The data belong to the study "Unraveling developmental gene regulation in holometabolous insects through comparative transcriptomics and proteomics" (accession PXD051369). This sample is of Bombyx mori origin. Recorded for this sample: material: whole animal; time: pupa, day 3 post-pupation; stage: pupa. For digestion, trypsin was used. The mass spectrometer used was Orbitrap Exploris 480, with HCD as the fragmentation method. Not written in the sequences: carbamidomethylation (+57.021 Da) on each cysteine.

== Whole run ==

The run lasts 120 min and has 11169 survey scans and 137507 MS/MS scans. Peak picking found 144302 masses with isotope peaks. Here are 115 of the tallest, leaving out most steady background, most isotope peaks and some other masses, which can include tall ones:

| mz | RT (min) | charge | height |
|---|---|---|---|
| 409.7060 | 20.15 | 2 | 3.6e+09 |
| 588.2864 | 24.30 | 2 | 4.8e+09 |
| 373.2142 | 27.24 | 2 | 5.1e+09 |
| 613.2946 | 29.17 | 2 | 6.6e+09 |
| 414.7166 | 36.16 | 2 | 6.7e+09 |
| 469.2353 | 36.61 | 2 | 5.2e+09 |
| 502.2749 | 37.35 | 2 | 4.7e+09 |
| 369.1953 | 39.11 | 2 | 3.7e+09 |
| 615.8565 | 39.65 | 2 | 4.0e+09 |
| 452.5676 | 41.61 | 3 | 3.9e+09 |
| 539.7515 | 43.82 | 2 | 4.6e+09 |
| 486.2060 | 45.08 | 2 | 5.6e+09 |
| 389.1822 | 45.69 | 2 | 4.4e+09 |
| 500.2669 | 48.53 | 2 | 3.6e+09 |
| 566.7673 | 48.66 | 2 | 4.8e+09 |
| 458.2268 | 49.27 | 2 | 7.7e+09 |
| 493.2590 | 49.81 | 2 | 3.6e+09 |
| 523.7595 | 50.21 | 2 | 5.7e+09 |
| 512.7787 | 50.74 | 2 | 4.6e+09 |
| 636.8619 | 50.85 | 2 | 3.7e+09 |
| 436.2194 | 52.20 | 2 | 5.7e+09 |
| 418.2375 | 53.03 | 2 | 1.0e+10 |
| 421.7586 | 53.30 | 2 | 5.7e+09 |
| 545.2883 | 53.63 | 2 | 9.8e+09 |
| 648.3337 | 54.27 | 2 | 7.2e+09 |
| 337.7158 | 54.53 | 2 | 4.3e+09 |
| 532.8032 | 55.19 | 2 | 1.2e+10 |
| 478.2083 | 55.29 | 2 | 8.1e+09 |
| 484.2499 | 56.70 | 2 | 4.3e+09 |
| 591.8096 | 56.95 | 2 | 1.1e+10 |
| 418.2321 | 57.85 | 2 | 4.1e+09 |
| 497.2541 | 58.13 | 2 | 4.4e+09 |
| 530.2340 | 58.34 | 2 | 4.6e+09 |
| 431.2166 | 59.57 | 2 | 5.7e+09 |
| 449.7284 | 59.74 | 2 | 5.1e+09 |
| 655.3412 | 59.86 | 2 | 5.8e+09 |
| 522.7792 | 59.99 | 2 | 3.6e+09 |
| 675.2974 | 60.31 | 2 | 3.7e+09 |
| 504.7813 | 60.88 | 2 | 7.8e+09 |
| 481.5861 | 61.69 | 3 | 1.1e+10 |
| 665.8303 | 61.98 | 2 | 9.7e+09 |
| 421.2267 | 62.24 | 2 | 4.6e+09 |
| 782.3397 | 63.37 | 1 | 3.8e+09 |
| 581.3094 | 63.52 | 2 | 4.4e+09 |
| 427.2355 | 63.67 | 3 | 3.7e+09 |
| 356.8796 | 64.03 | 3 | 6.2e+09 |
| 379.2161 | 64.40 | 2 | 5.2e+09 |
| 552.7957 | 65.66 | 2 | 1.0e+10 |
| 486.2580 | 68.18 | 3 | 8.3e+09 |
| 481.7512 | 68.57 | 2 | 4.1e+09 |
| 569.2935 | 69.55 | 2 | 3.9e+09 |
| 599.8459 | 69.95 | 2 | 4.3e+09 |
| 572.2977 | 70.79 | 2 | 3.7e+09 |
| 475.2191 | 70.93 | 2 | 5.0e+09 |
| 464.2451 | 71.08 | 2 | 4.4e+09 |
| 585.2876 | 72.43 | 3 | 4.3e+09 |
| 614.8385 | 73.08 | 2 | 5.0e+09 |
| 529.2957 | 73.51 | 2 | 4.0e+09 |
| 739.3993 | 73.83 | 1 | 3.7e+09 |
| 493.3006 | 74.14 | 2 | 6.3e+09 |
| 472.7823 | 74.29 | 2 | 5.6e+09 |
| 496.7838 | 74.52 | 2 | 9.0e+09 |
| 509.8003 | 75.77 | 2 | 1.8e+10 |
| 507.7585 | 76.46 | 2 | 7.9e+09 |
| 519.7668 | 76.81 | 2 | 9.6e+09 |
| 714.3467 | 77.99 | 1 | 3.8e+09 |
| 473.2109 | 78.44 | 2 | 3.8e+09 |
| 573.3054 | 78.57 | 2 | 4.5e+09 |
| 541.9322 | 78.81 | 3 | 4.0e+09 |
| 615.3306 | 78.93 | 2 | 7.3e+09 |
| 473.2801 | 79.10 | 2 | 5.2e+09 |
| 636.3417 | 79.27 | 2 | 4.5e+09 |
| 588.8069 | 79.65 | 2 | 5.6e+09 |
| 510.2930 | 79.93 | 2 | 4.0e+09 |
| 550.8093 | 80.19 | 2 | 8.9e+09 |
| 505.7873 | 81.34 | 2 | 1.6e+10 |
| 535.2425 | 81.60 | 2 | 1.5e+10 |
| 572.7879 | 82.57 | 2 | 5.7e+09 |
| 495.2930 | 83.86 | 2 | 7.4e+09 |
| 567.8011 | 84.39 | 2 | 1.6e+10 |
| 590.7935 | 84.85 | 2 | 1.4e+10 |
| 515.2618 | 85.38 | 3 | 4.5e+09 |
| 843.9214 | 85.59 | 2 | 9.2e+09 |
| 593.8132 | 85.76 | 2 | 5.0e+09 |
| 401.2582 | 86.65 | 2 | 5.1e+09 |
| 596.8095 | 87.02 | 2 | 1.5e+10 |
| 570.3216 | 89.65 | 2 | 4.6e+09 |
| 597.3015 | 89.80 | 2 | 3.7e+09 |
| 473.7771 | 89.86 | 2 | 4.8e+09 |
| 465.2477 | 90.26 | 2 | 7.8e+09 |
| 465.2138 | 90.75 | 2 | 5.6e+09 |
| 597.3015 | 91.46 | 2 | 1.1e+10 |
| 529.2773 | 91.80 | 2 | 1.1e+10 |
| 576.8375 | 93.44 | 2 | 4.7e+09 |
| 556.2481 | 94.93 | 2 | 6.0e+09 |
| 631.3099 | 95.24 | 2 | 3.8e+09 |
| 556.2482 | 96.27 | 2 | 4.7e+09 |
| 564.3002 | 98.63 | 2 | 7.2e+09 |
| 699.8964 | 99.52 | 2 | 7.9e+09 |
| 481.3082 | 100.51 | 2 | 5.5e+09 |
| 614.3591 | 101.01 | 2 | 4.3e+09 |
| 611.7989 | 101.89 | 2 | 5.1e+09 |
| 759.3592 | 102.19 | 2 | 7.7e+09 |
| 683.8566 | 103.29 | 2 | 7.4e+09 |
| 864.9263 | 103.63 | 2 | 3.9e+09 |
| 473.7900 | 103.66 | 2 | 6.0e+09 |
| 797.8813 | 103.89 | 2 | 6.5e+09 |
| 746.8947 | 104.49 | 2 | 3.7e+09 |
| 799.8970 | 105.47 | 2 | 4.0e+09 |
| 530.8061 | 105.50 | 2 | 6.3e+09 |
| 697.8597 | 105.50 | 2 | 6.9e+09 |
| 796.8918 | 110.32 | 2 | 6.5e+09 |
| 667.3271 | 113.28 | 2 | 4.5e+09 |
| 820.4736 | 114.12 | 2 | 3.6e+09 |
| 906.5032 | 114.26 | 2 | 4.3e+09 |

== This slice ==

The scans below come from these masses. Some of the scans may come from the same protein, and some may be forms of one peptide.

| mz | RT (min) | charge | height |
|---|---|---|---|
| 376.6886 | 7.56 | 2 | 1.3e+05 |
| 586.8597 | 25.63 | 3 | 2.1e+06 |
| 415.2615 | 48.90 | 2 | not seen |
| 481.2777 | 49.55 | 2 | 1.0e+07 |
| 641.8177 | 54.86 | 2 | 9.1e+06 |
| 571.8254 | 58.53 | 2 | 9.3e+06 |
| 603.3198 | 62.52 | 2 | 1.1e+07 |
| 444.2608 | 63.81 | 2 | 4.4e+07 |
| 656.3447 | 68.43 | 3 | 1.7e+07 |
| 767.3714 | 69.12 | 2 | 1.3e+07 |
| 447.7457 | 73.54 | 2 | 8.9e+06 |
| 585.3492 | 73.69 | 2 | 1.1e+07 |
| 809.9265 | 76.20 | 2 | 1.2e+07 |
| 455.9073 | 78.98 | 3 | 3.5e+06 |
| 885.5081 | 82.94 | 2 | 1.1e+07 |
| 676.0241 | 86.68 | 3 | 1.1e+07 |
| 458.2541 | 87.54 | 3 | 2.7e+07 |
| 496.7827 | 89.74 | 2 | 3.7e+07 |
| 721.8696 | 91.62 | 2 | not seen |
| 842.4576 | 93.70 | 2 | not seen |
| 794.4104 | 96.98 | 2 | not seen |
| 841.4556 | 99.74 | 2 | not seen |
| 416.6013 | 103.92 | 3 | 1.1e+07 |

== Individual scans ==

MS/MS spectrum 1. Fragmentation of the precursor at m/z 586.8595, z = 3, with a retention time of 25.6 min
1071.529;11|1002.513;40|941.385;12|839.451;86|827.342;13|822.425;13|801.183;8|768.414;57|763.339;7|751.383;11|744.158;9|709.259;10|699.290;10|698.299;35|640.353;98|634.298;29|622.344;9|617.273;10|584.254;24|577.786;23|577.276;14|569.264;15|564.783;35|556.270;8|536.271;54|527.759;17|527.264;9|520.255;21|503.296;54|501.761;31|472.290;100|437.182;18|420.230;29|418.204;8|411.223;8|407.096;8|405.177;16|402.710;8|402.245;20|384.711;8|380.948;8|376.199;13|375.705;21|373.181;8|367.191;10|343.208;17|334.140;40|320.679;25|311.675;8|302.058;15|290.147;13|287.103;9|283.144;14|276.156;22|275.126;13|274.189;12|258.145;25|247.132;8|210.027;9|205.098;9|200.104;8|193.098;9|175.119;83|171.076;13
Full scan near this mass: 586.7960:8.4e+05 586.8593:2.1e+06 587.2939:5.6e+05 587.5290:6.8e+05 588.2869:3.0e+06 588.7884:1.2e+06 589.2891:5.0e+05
Suggested sequence: no confident match

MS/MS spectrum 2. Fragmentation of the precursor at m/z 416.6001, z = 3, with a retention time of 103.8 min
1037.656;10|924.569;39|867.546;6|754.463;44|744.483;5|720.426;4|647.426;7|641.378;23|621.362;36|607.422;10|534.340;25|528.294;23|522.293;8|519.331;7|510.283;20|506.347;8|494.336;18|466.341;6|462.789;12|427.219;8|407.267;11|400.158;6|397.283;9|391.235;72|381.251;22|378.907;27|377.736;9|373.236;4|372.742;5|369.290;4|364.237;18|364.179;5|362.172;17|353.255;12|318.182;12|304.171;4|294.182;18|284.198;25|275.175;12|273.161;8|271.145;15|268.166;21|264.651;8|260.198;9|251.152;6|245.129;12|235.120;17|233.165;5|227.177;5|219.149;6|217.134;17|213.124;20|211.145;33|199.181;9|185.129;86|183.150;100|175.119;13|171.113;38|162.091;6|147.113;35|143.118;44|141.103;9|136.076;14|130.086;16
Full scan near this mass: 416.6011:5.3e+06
Suggested sequence: LPLGILIHPFK
Est. probability: 99%
Labelled peaks: {"y1-NH3": 130.086, "int LG-CO": 143.118, "y1": 147.113, "int LG": 171.113, "a2": 183.150, "int IL-CO": 199.181, "b2": 211.145, "int PF-CO": 217.134, "int IL": 227.177, "int HP": 235.120, "int PF": 245.129, "int IH": 251.152, "y4++": 264.651, "int PLG": 268.166, "int LGI": 284.198, "y2": 294.182, "a4": 353.255, "int LIH": 364.237, "y6++": 377.736, "y10+++": 378.907, "b4": 381.251, "y3": 391.235, "int LGIL": 397.283, "y8++": 462.789, "a5": 466.341, "b5": 494.336, "y4-H2O": 510.283, "y9++": 519.331, "y4": 528.294, "b6": 607.422, "y5": 641.378, "y6": 754.463, "y7": 867.546, "y8": 924.569, "y9": 1037.656}

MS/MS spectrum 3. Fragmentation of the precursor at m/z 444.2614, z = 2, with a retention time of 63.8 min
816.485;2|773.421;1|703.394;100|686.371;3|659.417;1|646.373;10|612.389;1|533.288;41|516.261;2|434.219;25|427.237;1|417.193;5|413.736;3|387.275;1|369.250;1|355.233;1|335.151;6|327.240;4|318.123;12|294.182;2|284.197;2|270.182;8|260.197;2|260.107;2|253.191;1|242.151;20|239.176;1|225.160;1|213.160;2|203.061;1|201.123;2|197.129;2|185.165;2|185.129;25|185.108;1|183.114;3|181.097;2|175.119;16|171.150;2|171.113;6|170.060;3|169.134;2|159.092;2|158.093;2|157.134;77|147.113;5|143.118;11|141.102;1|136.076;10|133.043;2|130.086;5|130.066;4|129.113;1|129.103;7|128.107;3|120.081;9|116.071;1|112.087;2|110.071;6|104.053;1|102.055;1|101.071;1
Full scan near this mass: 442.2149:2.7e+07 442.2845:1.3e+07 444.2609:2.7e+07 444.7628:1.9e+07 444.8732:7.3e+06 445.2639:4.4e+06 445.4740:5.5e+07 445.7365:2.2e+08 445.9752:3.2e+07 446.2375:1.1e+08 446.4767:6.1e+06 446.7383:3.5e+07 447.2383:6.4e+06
Suggested sequence: ALGLVVCR
Est. probability: 99%
Labelled peaks: {"imm. R-NH3": 112.087, "imm. R": 129.113, "imm. C(cam)": 133.043, "int LG-CO": 143.118, "a2": 157.134, "y1-NH3": 158.093, "int LG": 171.113, "y1": 175.119, "b2": 185.129, "int LV-CO": 185.165, "int LV": 213.160, "b3": 242.151, "int VC": 260.107, "int GLV": 270.182, "int LGL": 284.197, "y2-NH3": 318.123, "a4": 327.240, "y2": 335.151, "b4": 355.233, "int GLVV": 369.250, "y3-NH3": 417.193, "y3": 434.219, "y4-NH3": 516.261, "y4": 533.288, "y5": 646.373, "y6-NH3": 686.371, "y6": 703.394, "y7": 816.485}

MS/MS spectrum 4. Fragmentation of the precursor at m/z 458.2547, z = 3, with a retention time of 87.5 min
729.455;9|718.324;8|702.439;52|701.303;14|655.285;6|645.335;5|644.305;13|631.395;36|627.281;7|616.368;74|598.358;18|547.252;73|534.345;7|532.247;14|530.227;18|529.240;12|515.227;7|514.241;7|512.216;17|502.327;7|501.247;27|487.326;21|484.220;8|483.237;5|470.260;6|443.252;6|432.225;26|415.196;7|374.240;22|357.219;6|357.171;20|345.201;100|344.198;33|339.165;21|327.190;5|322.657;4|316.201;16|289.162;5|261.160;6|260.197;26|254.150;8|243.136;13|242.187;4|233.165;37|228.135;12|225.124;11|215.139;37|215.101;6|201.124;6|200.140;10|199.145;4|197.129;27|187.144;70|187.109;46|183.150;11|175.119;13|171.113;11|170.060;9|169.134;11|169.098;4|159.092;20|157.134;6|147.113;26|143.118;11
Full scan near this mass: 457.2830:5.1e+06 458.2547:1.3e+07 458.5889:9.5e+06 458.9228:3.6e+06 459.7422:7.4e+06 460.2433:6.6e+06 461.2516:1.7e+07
Suggested sequence: no confident match

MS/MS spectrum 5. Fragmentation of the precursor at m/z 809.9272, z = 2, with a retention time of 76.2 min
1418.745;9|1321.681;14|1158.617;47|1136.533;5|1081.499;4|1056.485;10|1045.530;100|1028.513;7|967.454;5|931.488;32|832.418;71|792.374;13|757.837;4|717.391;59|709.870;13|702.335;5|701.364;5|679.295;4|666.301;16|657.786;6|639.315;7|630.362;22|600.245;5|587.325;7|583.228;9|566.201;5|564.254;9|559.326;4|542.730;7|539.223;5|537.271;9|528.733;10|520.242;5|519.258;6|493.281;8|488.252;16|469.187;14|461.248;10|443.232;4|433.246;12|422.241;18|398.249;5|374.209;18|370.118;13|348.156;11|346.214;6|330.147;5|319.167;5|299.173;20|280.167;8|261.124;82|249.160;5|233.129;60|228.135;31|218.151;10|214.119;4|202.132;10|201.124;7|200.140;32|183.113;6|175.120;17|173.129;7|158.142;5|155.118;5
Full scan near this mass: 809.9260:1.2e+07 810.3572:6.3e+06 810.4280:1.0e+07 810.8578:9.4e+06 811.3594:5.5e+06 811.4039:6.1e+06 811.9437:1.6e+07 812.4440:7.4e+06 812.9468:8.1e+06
Suggested sequence: LSPYINVDSPSATVR
Est. probability: 99%
Labelled peaks: {"a2": 173.129, "y1": 175.120, "b2-H2O": 183.113, "int IN-CO": 200.140, "b2": 201.124, "int NV": 214.119, "int IN": 228.135, "int PY-CO": 233.129, "int PY": 261.124, "b3-H2O": 280.167, "int SPY-H2O": 330.147, "int SPY": 348.156, "int PYI": 374.209, "b4-H2O": 443.232, "int PYIN": 488.252, "int PYINV": 587.325, "y6": 630.362, "y13++": 709.870, "y7": 717.391, "y8": 832.418, "y9": 931.488, "y10-NH3": 1028.513, "y10": 1045.530, "y11": 1158.617, "y12": 1321.681, "y13": 1418.745}

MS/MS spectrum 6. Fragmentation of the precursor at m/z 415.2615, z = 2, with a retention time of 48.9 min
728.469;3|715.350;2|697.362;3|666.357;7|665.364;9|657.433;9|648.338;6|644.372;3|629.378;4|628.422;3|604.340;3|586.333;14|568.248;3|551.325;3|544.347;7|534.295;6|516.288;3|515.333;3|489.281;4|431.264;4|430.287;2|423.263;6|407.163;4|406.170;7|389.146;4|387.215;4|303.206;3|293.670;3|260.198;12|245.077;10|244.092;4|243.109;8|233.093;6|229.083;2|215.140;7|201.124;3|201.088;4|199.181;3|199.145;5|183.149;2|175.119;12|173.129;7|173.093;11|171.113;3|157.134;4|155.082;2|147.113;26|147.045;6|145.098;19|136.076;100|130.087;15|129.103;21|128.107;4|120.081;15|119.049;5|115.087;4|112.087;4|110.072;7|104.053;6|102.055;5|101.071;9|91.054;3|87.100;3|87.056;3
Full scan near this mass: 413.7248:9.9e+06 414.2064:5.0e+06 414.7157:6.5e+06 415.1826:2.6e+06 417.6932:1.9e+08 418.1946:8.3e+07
Suggested sequence: TALIQGVK
Est. probability: 99%
Labelled peaks: {"imm. Q": 101.071, "y1-H2O": 129.103, "y1-NH3": 130.087, "a2": 145.098, "y1": 147.113, "b2-H2O": 155.082, "b2": 173.093, "y3": 303.206, "y4": 431.264, "y5": 544.347, "y6": 657.433, "y7": 728.469}

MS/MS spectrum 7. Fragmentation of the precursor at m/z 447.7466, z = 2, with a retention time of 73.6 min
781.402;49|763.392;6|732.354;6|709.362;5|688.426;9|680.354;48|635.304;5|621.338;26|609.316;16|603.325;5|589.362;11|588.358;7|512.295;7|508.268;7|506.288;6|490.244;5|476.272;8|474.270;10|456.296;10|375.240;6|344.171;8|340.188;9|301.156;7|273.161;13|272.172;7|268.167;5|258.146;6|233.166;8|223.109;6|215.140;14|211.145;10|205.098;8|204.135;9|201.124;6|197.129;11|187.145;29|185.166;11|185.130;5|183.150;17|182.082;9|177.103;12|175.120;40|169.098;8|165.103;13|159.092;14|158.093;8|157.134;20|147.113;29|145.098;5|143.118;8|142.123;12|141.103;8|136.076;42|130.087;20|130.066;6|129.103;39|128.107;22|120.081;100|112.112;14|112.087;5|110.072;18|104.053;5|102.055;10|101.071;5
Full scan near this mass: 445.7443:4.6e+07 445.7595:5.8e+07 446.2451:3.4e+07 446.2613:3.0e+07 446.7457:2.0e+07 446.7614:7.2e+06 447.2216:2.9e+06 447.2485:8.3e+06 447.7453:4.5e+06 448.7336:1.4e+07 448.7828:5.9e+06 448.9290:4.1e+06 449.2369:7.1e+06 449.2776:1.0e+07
Suggested sequence: ITATFWR
Est. probability: 99%
Labelled peaks: {"imm. R-NH3": 112.087, "imm. F": 120.081, "y1-NH3": 158.093, "imm. W": 159.092, "y1": 175.120, "a2": 187.145, "b2-H2O": 197.129, "b2": 215.140, "b3-H2O": 268.167, "y2-NH3": 344.171, "y3": 508.268, "y4": 609.316, "y5": 680.354, "y6-H2O": 763.392, "y6": 781.402}

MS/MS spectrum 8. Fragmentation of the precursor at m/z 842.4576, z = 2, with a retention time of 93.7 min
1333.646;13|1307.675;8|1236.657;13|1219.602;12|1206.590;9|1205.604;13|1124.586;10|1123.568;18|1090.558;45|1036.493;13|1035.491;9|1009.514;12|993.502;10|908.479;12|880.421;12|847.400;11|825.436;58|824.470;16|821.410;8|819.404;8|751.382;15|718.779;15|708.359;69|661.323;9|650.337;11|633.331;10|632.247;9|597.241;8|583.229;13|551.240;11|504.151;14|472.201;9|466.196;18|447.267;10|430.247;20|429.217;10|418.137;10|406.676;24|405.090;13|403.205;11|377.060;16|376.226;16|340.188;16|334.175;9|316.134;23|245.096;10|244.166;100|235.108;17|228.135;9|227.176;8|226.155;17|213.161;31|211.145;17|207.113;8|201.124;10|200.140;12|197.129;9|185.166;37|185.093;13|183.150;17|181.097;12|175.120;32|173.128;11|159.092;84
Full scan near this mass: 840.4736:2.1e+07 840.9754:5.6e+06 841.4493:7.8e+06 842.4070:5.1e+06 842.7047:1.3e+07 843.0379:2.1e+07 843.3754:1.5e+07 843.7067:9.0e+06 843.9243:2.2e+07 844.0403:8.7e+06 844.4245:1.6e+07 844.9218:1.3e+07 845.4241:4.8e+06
Suggested sequence: IVYALNTSIPTESFK picked at isotope +1
Est. probability: 99%
Labelled peaks: {"a2": 185.166, "b2": 213.161, "int VYA": 334.175, "b3": 376.226, "b4": 447.267, "y6": 708.359, "y8": 908.479, "y9": 1009.514, "y10": 1123.568, "y11-NH3": 1219.602, "y11": 1236.657, "y12": 1307.675}

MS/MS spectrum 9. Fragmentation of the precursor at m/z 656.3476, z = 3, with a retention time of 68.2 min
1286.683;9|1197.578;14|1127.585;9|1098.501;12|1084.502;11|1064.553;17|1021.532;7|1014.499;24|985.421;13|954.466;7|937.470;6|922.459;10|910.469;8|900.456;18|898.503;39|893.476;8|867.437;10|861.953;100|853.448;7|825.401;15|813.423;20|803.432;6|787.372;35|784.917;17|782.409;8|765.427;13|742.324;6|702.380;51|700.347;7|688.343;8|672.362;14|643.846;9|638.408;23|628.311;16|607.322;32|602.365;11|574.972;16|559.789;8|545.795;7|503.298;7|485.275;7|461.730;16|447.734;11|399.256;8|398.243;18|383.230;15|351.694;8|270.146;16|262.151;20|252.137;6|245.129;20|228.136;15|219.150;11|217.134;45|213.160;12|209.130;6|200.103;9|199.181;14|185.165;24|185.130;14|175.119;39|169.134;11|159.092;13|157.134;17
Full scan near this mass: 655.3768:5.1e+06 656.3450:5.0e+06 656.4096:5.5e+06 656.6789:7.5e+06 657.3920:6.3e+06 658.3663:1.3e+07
Suggested sequence: FPPGPQGPGPHPVPTIESR
Est. probability: 90%
Labelled peaks: {"y1": 175.119, "a2": 217.134, "b2": 245.129, "int PPG": 252.137, "y2": 262.151, "y6++": 351.694, "y17+++": 574.972, "y18+++": 607.322, "y12++": 643.846, "y13++": 672.362, "y6": 702.380, "y15++": 784.917, "y16++": 813.423, "b17++": 853.448, "y17++": 861.953, "y8": 898.503, "y18++": 910.469, "y12": 1286.683}

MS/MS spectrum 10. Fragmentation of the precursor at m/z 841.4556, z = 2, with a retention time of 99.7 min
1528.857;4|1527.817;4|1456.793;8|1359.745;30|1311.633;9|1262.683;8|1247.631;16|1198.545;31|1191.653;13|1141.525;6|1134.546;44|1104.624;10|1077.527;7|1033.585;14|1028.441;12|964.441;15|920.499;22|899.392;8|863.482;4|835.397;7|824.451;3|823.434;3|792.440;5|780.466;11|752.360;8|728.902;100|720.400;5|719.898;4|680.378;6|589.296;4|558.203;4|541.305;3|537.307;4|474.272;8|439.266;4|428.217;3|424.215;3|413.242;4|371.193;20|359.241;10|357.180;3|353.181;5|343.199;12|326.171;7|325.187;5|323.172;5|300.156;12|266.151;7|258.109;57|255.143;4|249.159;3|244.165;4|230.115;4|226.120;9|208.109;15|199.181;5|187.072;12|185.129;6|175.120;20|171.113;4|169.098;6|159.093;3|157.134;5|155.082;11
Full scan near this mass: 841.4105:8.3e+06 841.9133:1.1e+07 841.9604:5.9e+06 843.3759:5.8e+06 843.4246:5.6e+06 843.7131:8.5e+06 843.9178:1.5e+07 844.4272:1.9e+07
Suggested sequence: GPAPPASALGAALQAAYR
Est. probability: 99%
Labelled peaks: {"b2": 155.082, "int AL-CO": 157.134, "int PA": 169.098, "int LG": 171.113, "y1": 175.120, "int AL": 185.129, "b3-H2O": 208.109, "b3": 226.120, "int ASA": 230.115, "int PAP": 266.151, "b4": 323.172, "int ASAL": 343.199, "int PPAS": 353.181, "int PPASAL": 537.307, "y14++": 680.378, "y15-H2O++": 719.898, "y15-H2O++ iso1": 720.400, "y15++": 728.902, "y7": 792.440, "y8": 863.482, "y9": 920.499, "y10": 1033.585, "y11": 1104.624, "y12": 1191.653, "y13": 1262.683, "y14": 1359.745, "y15": 1456.793}
Likely also present: ADALLGLEM(ox)YDDAIR, 2+, precursor 841.41. Ions: b2 187.072, b3 258.109, y3 359.241, b4 371.193, y4 474.272, y5 589.296, y6 752.360, y7 899.392, y8 1028.441, y9 1141.525, y10 1198.545, y11 1311.633

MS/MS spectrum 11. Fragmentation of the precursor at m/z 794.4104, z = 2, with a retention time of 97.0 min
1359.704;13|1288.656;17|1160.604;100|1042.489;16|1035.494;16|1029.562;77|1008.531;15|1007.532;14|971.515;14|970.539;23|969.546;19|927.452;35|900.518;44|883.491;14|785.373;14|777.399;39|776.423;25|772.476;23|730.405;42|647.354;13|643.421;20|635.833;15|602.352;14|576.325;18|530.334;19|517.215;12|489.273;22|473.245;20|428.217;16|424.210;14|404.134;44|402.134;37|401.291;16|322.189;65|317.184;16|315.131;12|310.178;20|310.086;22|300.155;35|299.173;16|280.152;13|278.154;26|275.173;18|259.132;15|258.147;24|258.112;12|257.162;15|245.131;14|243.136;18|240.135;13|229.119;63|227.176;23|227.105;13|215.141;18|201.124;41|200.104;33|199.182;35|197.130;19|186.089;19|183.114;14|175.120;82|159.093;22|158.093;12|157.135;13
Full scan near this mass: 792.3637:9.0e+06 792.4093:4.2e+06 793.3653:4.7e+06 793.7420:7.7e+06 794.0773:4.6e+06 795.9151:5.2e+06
Suggested sequence: LDAQMEQEIELLR
Est. probability: 99%
Labelled peaks: {"y1-NH3": 158.093, "y1": 175.120, "a2": 201.124, "b2": 229.119, "b3": 300.155, "int DAQ": 315.131, "y3": 401.291, "b4": 428.217, "y4": 530.334, "y10-H2O++": 635.833, "y5": 643.421, "y7-NH3": 883.491, "y7": 900.518, "y8": 1029.562, "y9": 1160.604, "y10": 1288.656, "y11": 1359.704}

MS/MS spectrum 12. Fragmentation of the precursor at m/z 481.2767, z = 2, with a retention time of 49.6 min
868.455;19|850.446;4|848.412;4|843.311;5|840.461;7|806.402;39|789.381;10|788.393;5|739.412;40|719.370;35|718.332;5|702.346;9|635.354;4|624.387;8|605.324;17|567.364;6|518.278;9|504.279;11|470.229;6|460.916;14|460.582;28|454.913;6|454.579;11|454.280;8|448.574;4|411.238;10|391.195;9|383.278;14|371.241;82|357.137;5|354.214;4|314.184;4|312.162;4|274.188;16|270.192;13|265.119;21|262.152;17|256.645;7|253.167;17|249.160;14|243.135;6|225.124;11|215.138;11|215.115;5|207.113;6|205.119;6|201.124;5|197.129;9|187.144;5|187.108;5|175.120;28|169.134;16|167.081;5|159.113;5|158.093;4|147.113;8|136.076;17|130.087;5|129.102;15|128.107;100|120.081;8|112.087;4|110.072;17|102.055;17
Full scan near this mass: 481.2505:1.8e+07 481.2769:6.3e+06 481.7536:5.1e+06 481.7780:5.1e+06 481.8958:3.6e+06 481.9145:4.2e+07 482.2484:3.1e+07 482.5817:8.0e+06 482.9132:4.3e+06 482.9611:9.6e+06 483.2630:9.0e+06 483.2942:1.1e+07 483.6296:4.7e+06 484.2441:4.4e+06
Suggested sequence: no reliable match

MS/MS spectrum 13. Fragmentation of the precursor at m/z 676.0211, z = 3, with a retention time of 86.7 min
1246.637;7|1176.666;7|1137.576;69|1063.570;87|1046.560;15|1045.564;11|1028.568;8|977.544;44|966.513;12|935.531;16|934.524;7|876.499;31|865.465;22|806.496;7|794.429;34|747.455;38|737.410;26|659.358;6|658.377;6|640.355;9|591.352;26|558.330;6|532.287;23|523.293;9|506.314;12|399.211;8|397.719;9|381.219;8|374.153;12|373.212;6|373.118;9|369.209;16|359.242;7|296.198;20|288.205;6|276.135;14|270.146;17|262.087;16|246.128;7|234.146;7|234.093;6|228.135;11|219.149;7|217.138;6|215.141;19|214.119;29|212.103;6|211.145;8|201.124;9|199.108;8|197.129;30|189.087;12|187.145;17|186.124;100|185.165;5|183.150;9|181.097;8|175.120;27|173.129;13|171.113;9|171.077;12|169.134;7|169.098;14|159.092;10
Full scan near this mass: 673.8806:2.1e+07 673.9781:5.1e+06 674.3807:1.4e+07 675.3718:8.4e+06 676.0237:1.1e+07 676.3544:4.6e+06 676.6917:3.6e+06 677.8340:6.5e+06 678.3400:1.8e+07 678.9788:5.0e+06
Suggested sequence: ITVFQTCLPTAGPGALHSR
Est. probability: 99%
Labelled peaks: {"y1": 175.120, "a2": 187.145, "b2-H2O": 197.129, "int GPG": 212.103, "b2": 215.141, "int PTA": 270.146, "b3-H2O": 296.198, "y7++": 369.209, "y8++": 397.719, "y3": 399.211, "y11++": 532.287, "y6": 640.355, "y7": 737.410, "y8": 794.429, "y9": 865.465, "y10": 966.513, "y11-H2O": 1045.564, "y11": 1063.570, "y12": 1176.666}
Likely also present: NVCTEAGLFAIR, 2+, precursor 675.85. Ions: b2 214.119, y2 288.205, y3 359.242, b3 374.153, y4 506.314, y7 747.455, y8 876.499, y9 977.544, y10 1137.576

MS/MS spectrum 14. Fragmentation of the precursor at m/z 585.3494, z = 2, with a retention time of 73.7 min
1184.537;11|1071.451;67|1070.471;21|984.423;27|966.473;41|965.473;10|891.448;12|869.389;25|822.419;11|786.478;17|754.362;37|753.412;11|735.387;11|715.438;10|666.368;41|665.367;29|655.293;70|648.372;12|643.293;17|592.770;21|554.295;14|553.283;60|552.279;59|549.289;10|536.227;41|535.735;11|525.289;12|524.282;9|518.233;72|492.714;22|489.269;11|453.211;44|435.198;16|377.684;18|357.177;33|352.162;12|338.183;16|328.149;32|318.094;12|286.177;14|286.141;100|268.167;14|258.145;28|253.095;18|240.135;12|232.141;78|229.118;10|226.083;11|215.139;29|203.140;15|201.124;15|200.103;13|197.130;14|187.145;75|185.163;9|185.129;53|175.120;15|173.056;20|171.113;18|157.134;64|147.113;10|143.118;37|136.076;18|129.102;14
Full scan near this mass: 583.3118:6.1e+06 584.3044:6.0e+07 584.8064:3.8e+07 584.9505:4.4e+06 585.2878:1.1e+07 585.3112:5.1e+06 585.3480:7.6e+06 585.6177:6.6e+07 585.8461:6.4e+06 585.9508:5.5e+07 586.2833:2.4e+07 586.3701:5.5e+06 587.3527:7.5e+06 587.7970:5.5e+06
Suggested sequence: AIAQALIDVQK
Est. probability: 90%
Labelled peaks: {"y1-H2O": 129.102, "y1": 147.113, "a2": 157.134, "b2": 185.129, "y2-NH3": 258.145, "y4": 489.269, "y6": 715.438, "y7": 786.478}
Likely also present: DGLALTLSNDVHGNDGR, 3+, precursor 585.29. Ions: b2 173.056, y1 175.120, y2 232.141, b3 286.141, b4 357.177, y5 518.233, y6 655.293, y7 754.362, y8 869.389, y10 1070.471

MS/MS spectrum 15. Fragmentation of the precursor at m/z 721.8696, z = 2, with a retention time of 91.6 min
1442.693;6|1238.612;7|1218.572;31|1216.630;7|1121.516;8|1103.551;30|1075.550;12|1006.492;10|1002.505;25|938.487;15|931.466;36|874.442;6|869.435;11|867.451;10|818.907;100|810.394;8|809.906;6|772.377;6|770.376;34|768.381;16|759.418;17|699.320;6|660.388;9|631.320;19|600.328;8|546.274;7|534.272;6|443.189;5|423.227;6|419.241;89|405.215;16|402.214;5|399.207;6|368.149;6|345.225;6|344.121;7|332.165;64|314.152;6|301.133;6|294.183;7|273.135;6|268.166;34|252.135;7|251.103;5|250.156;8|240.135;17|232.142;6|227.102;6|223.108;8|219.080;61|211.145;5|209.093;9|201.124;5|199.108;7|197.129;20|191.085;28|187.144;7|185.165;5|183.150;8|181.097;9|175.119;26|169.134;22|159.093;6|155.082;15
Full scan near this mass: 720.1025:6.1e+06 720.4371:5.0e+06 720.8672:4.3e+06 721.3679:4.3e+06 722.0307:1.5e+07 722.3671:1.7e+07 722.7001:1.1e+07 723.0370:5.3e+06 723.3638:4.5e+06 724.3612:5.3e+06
Suggested sequence: EPITAGDWEVLGR
Est. probability: 99%
Labelled peaks: {"imm. W": 159.093, "y1": 175.119, "a2": 199.108, "b2-H2O": 209.093, "b2": 227.102, "y2": 232.142, "y3": 345.225, "b4-H2O": 423.227, "y6": 759.418, "y7": 874.442, "y8": 931.466, "y9": 1002.505, "y10": 1103.551, "y11": 1216.630}
Likely also present: M(ox)AIPVPPGFYHAVHPDPFR, 3+, precursor 722.03. Ions: b2 219.080, b3 332.165, y3 419.241, y4 534.272, y5 631.320, y6 768.381, y7 867.451, y8 938.487, y9 1075.550, y10 1238.612, y12 1442.693

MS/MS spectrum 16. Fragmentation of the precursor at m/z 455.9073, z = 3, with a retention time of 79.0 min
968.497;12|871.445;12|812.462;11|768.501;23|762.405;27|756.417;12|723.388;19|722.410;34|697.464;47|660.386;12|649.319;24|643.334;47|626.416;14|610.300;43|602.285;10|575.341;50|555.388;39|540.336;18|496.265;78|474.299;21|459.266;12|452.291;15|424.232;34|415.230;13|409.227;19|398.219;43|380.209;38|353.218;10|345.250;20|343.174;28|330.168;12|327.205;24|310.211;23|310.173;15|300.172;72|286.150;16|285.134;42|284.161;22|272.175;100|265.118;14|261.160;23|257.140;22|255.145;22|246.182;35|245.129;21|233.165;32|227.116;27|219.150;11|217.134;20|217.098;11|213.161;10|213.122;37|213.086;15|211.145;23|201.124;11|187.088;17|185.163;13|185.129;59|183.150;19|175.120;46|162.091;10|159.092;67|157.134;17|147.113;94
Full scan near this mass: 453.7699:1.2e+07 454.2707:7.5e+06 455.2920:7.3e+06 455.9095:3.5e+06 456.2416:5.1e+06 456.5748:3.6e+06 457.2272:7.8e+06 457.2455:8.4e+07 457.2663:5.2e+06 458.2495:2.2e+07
Suggested sequence: HFLPDLFSHPR
Est. probability: 99%
Labelled peaks: {"y1": 175.120, "y2-NH3": 255.145, "a2": 257.140, "y2": 272.175, "b2": 285.134, "b3-H2O": 380.209, "b3": 398.219, "y4": 496.265, "b5": 610.300, "y5": 643.334, "b6": 723.388, "y6": 756.417, "y7": 871.445, "y8": 968.497}

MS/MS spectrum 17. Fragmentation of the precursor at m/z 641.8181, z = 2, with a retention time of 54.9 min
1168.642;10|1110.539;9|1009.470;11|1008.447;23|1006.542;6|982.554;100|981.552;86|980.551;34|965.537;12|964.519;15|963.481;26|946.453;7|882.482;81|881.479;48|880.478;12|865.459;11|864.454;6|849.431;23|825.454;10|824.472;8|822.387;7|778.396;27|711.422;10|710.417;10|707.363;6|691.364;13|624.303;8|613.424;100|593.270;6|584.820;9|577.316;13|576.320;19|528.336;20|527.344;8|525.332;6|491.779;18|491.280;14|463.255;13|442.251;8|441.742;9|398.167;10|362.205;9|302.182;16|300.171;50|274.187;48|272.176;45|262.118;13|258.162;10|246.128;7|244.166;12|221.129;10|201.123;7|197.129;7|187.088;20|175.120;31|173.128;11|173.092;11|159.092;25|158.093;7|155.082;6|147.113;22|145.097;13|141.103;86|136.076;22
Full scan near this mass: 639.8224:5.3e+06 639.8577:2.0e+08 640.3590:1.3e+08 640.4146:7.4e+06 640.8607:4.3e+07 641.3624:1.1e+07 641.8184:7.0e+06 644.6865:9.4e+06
Suggested sequence: ATFNASDITNTK
Est. probability: 90%
Labelled peaks: {"a2": 145.097, "y1": 147.113, "b2-H2O": 155.082, "b2": 173.092, "y3": 362.205, "y4": 463.255, "y6": 691.364, "y7": 778.396, "y8": 849.431, "y9-NH3": 946.453, "y9": 963.481, "y10": 1110.539}

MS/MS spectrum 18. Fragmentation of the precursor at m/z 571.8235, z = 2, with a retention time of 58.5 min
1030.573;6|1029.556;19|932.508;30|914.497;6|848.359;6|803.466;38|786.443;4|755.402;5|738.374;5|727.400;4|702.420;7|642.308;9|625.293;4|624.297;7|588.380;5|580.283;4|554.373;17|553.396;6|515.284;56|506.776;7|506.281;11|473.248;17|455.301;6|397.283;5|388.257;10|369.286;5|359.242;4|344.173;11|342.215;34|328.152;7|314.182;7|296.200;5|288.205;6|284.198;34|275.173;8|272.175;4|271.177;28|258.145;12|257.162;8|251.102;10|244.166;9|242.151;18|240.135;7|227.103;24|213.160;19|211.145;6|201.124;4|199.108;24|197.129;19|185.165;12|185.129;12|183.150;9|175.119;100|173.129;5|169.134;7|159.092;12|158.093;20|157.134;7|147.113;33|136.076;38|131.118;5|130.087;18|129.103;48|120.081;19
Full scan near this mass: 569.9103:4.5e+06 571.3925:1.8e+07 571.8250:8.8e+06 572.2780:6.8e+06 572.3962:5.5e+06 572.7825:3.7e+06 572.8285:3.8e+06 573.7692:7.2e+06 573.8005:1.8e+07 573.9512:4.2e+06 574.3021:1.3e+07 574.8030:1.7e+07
Suggested sequence: IPETNSLLQK
Est. probability: 99%
Labelled peaks: {"y1-H2O": 129.103, "y1-NH3": 130.087, "y1": 147.113, "a2": 183.150, "b2": 211.145, "y2-H2O": 257.162, "y2-NH3": 258.145, "y2": 275.173, "int PET": 328.152, "y3": 388.257, "y9-H2O++": 506.281, "y9-NH3++": 506.776, "y9++": 515.284, "y5": 588.380, "b6-H2O": 624.297, "b6-NH3": 625.293, "b6": 642.308, "y6": 702.420, "a7": 727.400, "b7-NH3": 738.374, "b7": 755.402, "y7-NH3": 786.443, "y7": 803.466, "y8-H2O": 914.497, "y8": 932.508, "y9": 1029.556}

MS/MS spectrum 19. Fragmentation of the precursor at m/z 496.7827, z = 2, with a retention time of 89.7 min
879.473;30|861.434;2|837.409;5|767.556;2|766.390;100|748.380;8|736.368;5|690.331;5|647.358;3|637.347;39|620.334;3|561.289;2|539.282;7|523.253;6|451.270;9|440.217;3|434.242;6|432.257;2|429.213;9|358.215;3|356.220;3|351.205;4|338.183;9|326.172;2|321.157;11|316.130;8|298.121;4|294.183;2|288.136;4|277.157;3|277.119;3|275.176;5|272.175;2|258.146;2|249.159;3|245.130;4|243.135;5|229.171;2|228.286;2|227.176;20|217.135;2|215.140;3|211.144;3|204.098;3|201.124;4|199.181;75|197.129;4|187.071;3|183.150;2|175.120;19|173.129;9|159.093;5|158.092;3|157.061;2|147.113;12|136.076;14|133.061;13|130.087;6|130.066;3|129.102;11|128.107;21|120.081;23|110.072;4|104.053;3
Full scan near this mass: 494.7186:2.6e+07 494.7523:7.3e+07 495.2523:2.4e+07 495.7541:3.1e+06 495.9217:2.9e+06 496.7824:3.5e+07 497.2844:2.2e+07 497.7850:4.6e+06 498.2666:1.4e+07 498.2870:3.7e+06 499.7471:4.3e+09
Suggested sequence: IIEWLYR
Est. probability: 99%
Labelled peaks: {"imm. Y": 136.076, "y1-NH3": 158.092, "imm. W": 159.093, "y1": 175.120, "a2": 199.181, "int IE-CO": 215.140, "b2": 227.176, "int IE": 243.135, "int LY-CO": 249.159, "int LY": 277.157, "int EW-CO": 288.136, "int EW-H2O": 298.121, "int EW": 316.130, "y2-NH3": 321.157, "y2": 338.183, "b3": 356.220, "int IEW": 429.213, "y3-NH3": 434.242, "y3": 451.270, "y4": 637.347, "y5-H2O": 748.380, "y5": 766.390, "y6": 879.473}

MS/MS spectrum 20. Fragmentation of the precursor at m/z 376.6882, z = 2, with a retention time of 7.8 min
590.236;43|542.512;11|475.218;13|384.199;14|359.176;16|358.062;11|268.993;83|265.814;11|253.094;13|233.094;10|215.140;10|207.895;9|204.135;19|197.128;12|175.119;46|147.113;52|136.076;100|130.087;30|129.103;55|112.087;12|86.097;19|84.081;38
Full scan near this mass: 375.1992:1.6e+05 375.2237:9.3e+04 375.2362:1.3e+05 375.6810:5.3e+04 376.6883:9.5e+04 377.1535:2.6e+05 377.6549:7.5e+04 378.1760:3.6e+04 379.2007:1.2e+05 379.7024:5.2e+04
Suggested sequence: unknown

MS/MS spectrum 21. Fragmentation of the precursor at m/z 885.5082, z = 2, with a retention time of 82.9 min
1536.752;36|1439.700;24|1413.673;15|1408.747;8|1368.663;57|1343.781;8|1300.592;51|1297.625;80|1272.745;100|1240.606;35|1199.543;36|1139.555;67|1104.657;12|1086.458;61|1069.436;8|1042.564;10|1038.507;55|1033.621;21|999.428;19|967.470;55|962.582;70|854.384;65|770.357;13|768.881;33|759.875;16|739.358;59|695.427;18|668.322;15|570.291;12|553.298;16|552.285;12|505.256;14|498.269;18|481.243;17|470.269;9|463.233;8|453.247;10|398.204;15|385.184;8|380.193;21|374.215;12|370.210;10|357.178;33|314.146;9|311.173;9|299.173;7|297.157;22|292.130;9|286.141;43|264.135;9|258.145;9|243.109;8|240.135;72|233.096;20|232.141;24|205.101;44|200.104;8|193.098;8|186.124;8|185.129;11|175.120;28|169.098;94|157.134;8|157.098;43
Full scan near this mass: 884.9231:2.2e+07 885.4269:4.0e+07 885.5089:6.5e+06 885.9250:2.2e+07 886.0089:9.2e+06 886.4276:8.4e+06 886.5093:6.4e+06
Suggested sequence: LAQNAPAAAPGLPAPAALR
Est. probability: 90%
Labelled peaks: {"a2": 157.134, "y1": 175.120, "b2": 185.129, "b5-NH3": 481.243, "b5": 498.269, "y7": 695.427, "y10": 962.582, "y11": 1033.621, "y12": 1104.657, "y14": 1272.745, "y15": 1343.781}
Likely also present: TMPAAGTTAIDAYMAQR, 2+, precursor 884.92. Ions: b2 233.096, y3 374.215, y4 505.256, y5 668.322, y6 739.358, y7 854.384, y8 967.470, y9 1038.507, y10 1139.555, y11 1240.606, y12 1297.625, y13 1368.663, y14 1439.700, y15 1536.752

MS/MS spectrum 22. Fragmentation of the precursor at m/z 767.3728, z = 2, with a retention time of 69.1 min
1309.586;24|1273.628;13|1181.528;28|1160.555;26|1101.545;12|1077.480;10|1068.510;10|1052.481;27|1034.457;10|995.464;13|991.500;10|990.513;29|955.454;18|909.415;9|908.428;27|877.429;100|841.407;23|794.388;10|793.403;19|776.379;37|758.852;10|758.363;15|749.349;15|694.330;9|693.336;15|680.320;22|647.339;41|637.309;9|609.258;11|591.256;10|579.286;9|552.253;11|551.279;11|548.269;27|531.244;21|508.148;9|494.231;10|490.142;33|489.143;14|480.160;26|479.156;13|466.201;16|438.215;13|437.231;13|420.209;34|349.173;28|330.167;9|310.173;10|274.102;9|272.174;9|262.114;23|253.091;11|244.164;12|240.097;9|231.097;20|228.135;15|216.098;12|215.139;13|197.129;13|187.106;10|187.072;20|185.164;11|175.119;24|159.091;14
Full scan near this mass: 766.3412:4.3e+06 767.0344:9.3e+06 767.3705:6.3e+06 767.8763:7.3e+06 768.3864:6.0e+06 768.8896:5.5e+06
Suggested sequence: DVNHLNPATDFYK
Est. probability: 90%
Labelled peaks: {"a2": 187.106, "y2": 310.173, "b4": 466.201, "b5": 579.286, "b6": 693.336, "b12++": 694.330, "prec-H2O++": 758.363, "prec-NH3++": 758.852, "y7": 841.407, "y8": 955.454, "b10": 1077.480}
Likely also present: WLHDQIDSGEQITEVQASDK, 3+, precursor 767.03. Ions: y3 349.173, y4 420.209, b3 437.231, y5 548.269, b4 552.253, y7 776.379, y8 877.429, b7 908.428, y9 990.513, b9 1052.481

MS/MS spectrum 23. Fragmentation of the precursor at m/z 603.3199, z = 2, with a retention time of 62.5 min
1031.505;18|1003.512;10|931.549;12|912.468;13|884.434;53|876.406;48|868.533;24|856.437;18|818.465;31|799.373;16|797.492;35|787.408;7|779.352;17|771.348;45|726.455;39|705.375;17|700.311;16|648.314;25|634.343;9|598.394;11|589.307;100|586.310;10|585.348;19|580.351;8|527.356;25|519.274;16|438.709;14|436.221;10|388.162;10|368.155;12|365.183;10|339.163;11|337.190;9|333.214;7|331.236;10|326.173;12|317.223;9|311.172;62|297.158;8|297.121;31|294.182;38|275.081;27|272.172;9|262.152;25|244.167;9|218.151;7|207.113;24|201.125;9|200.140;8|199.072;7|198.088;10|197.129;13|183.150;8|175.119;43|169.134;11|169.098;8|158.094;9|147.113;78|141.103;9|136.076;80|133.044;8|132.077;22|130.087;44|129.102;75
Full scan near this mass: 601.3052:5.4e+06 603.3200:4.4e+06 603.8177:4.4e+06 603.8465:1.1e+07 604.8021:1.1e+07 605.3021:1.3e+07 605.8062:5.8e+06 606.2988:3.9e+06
Suggested sequence: NCILATAESVK
Est. probability: 75%
Labelled peaks: {"y1-H2O": 129.102, "y1-NH3": 130.087, "imm. C(cam)": 133.044, "y1": 147.113, "b2": 275.081, "y3": 333.214, "b3": 388.162, "y6": 634.343, "y7": 705.375, "y8": 818.465, "y9": 931.549}

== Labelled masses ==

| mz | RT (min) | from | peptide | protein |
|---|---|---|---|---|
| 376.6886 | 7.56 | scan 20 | not assigned | - |
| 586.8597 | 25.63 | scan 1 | not assigned | - |
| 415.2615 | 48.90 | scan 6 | TALIQGVK | GGT-I beta subunit |
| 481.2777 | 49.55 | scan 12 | not assigned | - |
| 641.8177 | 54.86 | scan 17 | ATFNASDITNTK | Protein arginine N-methyltransferase (A0A8R2C791) |
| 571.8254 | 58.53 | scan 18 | IPETNSLLQK | Protein transport protein Sec24A (A0A8R2R1M4) |
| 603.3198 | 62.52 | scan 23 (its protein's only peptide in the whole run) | NCILATAESVK (uncertain) | Protein MIX23 (A0A8R2QY41), if the peptide is right (rests on one peptide) |
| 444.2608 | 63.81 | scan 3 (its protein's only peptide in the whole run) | ALGLVVCR | U6 snRNA-associated Sm-like protein LSm7 (Q2F679) (rests on one peptide) |
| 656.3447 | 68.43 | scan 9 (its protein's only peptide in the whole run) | FPPGPQGPGPHPVPTIESR | Uncharacterized protein (A0A8R2QXK0) (rests on one peptide) |
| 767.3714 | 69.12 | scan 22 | DVNHLNPATDFYK | Protein transport protein Sec24A (A0A8R2R1M4) |
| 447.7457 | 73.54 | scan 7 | ITATFWR | Protein arginine N-methyltransferase (A0A8R2C791) |
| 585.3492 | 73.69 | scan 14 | AIAQALIDVQK | Protein arginine N-methyltransferase (A0A8R2C791) |
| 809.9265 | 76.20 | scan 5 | LSPYINVDSPSATVR | Protein arginine N-methyltransferase (A0A8R2C791) |
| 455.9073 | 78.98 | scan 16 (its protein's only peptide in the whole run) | HFLPDLFSHPR | Paired amphipathic helix protein Sin3b (A0A8R2R543) (rests on one peptide) |
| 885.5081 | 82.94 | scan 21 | LAQNAPAAAPGLPAPAALR | Protein transport protein Sec24A (A0A8R2R1M4) |
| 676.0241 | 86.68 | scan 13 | ITVFQTCLPTAGPGALHSR | Protein transport protein Sec24A (A0A8R2R1M4) |
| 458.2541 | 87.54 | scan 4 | not assigned | - |
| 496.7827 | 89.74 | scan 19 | IIEWLYR | GGT-I beta subunit |
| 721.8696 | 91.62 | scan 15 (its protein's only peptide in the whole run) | EPITAGDWEVLGR | Dipeptidyl peptidase 9 (A0A8R2M6G6) (rests on one peptide) |
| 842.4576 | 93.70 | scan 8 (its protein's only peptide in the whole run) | IVYALNTSIPTESFK picked at isotope +1 | Protein MIX23 (A0A8R2QY41) (rests on one peptide) |
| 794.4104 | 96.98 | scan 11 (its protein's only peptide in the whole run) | LDAQMEQEIELLR | non-specific serine/threonine protein kinase (A0A8R2LUP4) (rests on one peptide) |
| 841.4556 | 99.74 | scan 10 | GPAPPASALGAALQAAYR | Protein transport protein Sec24A (A0A8R2R1M4) |
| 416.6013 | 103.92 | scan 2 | LPLGILIHPFK | Protein transport protein Sec24A (A0A8R2R1M4) |

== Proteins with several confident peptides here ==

- Scans 2, 10, 13, 18, 21 and 22: 6 peptides of Protein transport protein Sec24A (A0A8R2R1M4). These scans cover residues 471-480, 483-493, 690-707, 716-734, 744-756 and 961-979 of its 1170 residues.
- Scans 5, 7, 14 and 17: 4 peptides of Protein arginine N-methyltransferase (A0A8R2C791). These scans cover residues 75-89, 322-332, 405-416 and 646-652 of its 686 residues.
- Scans 6 and 19: 2 peptides of Geranylgeranyl transferase type-1 subunit beta (GGT-I beta subunit, D6RVZ4). These scans cover residues 64-70 and 132-139 of its 349 residues.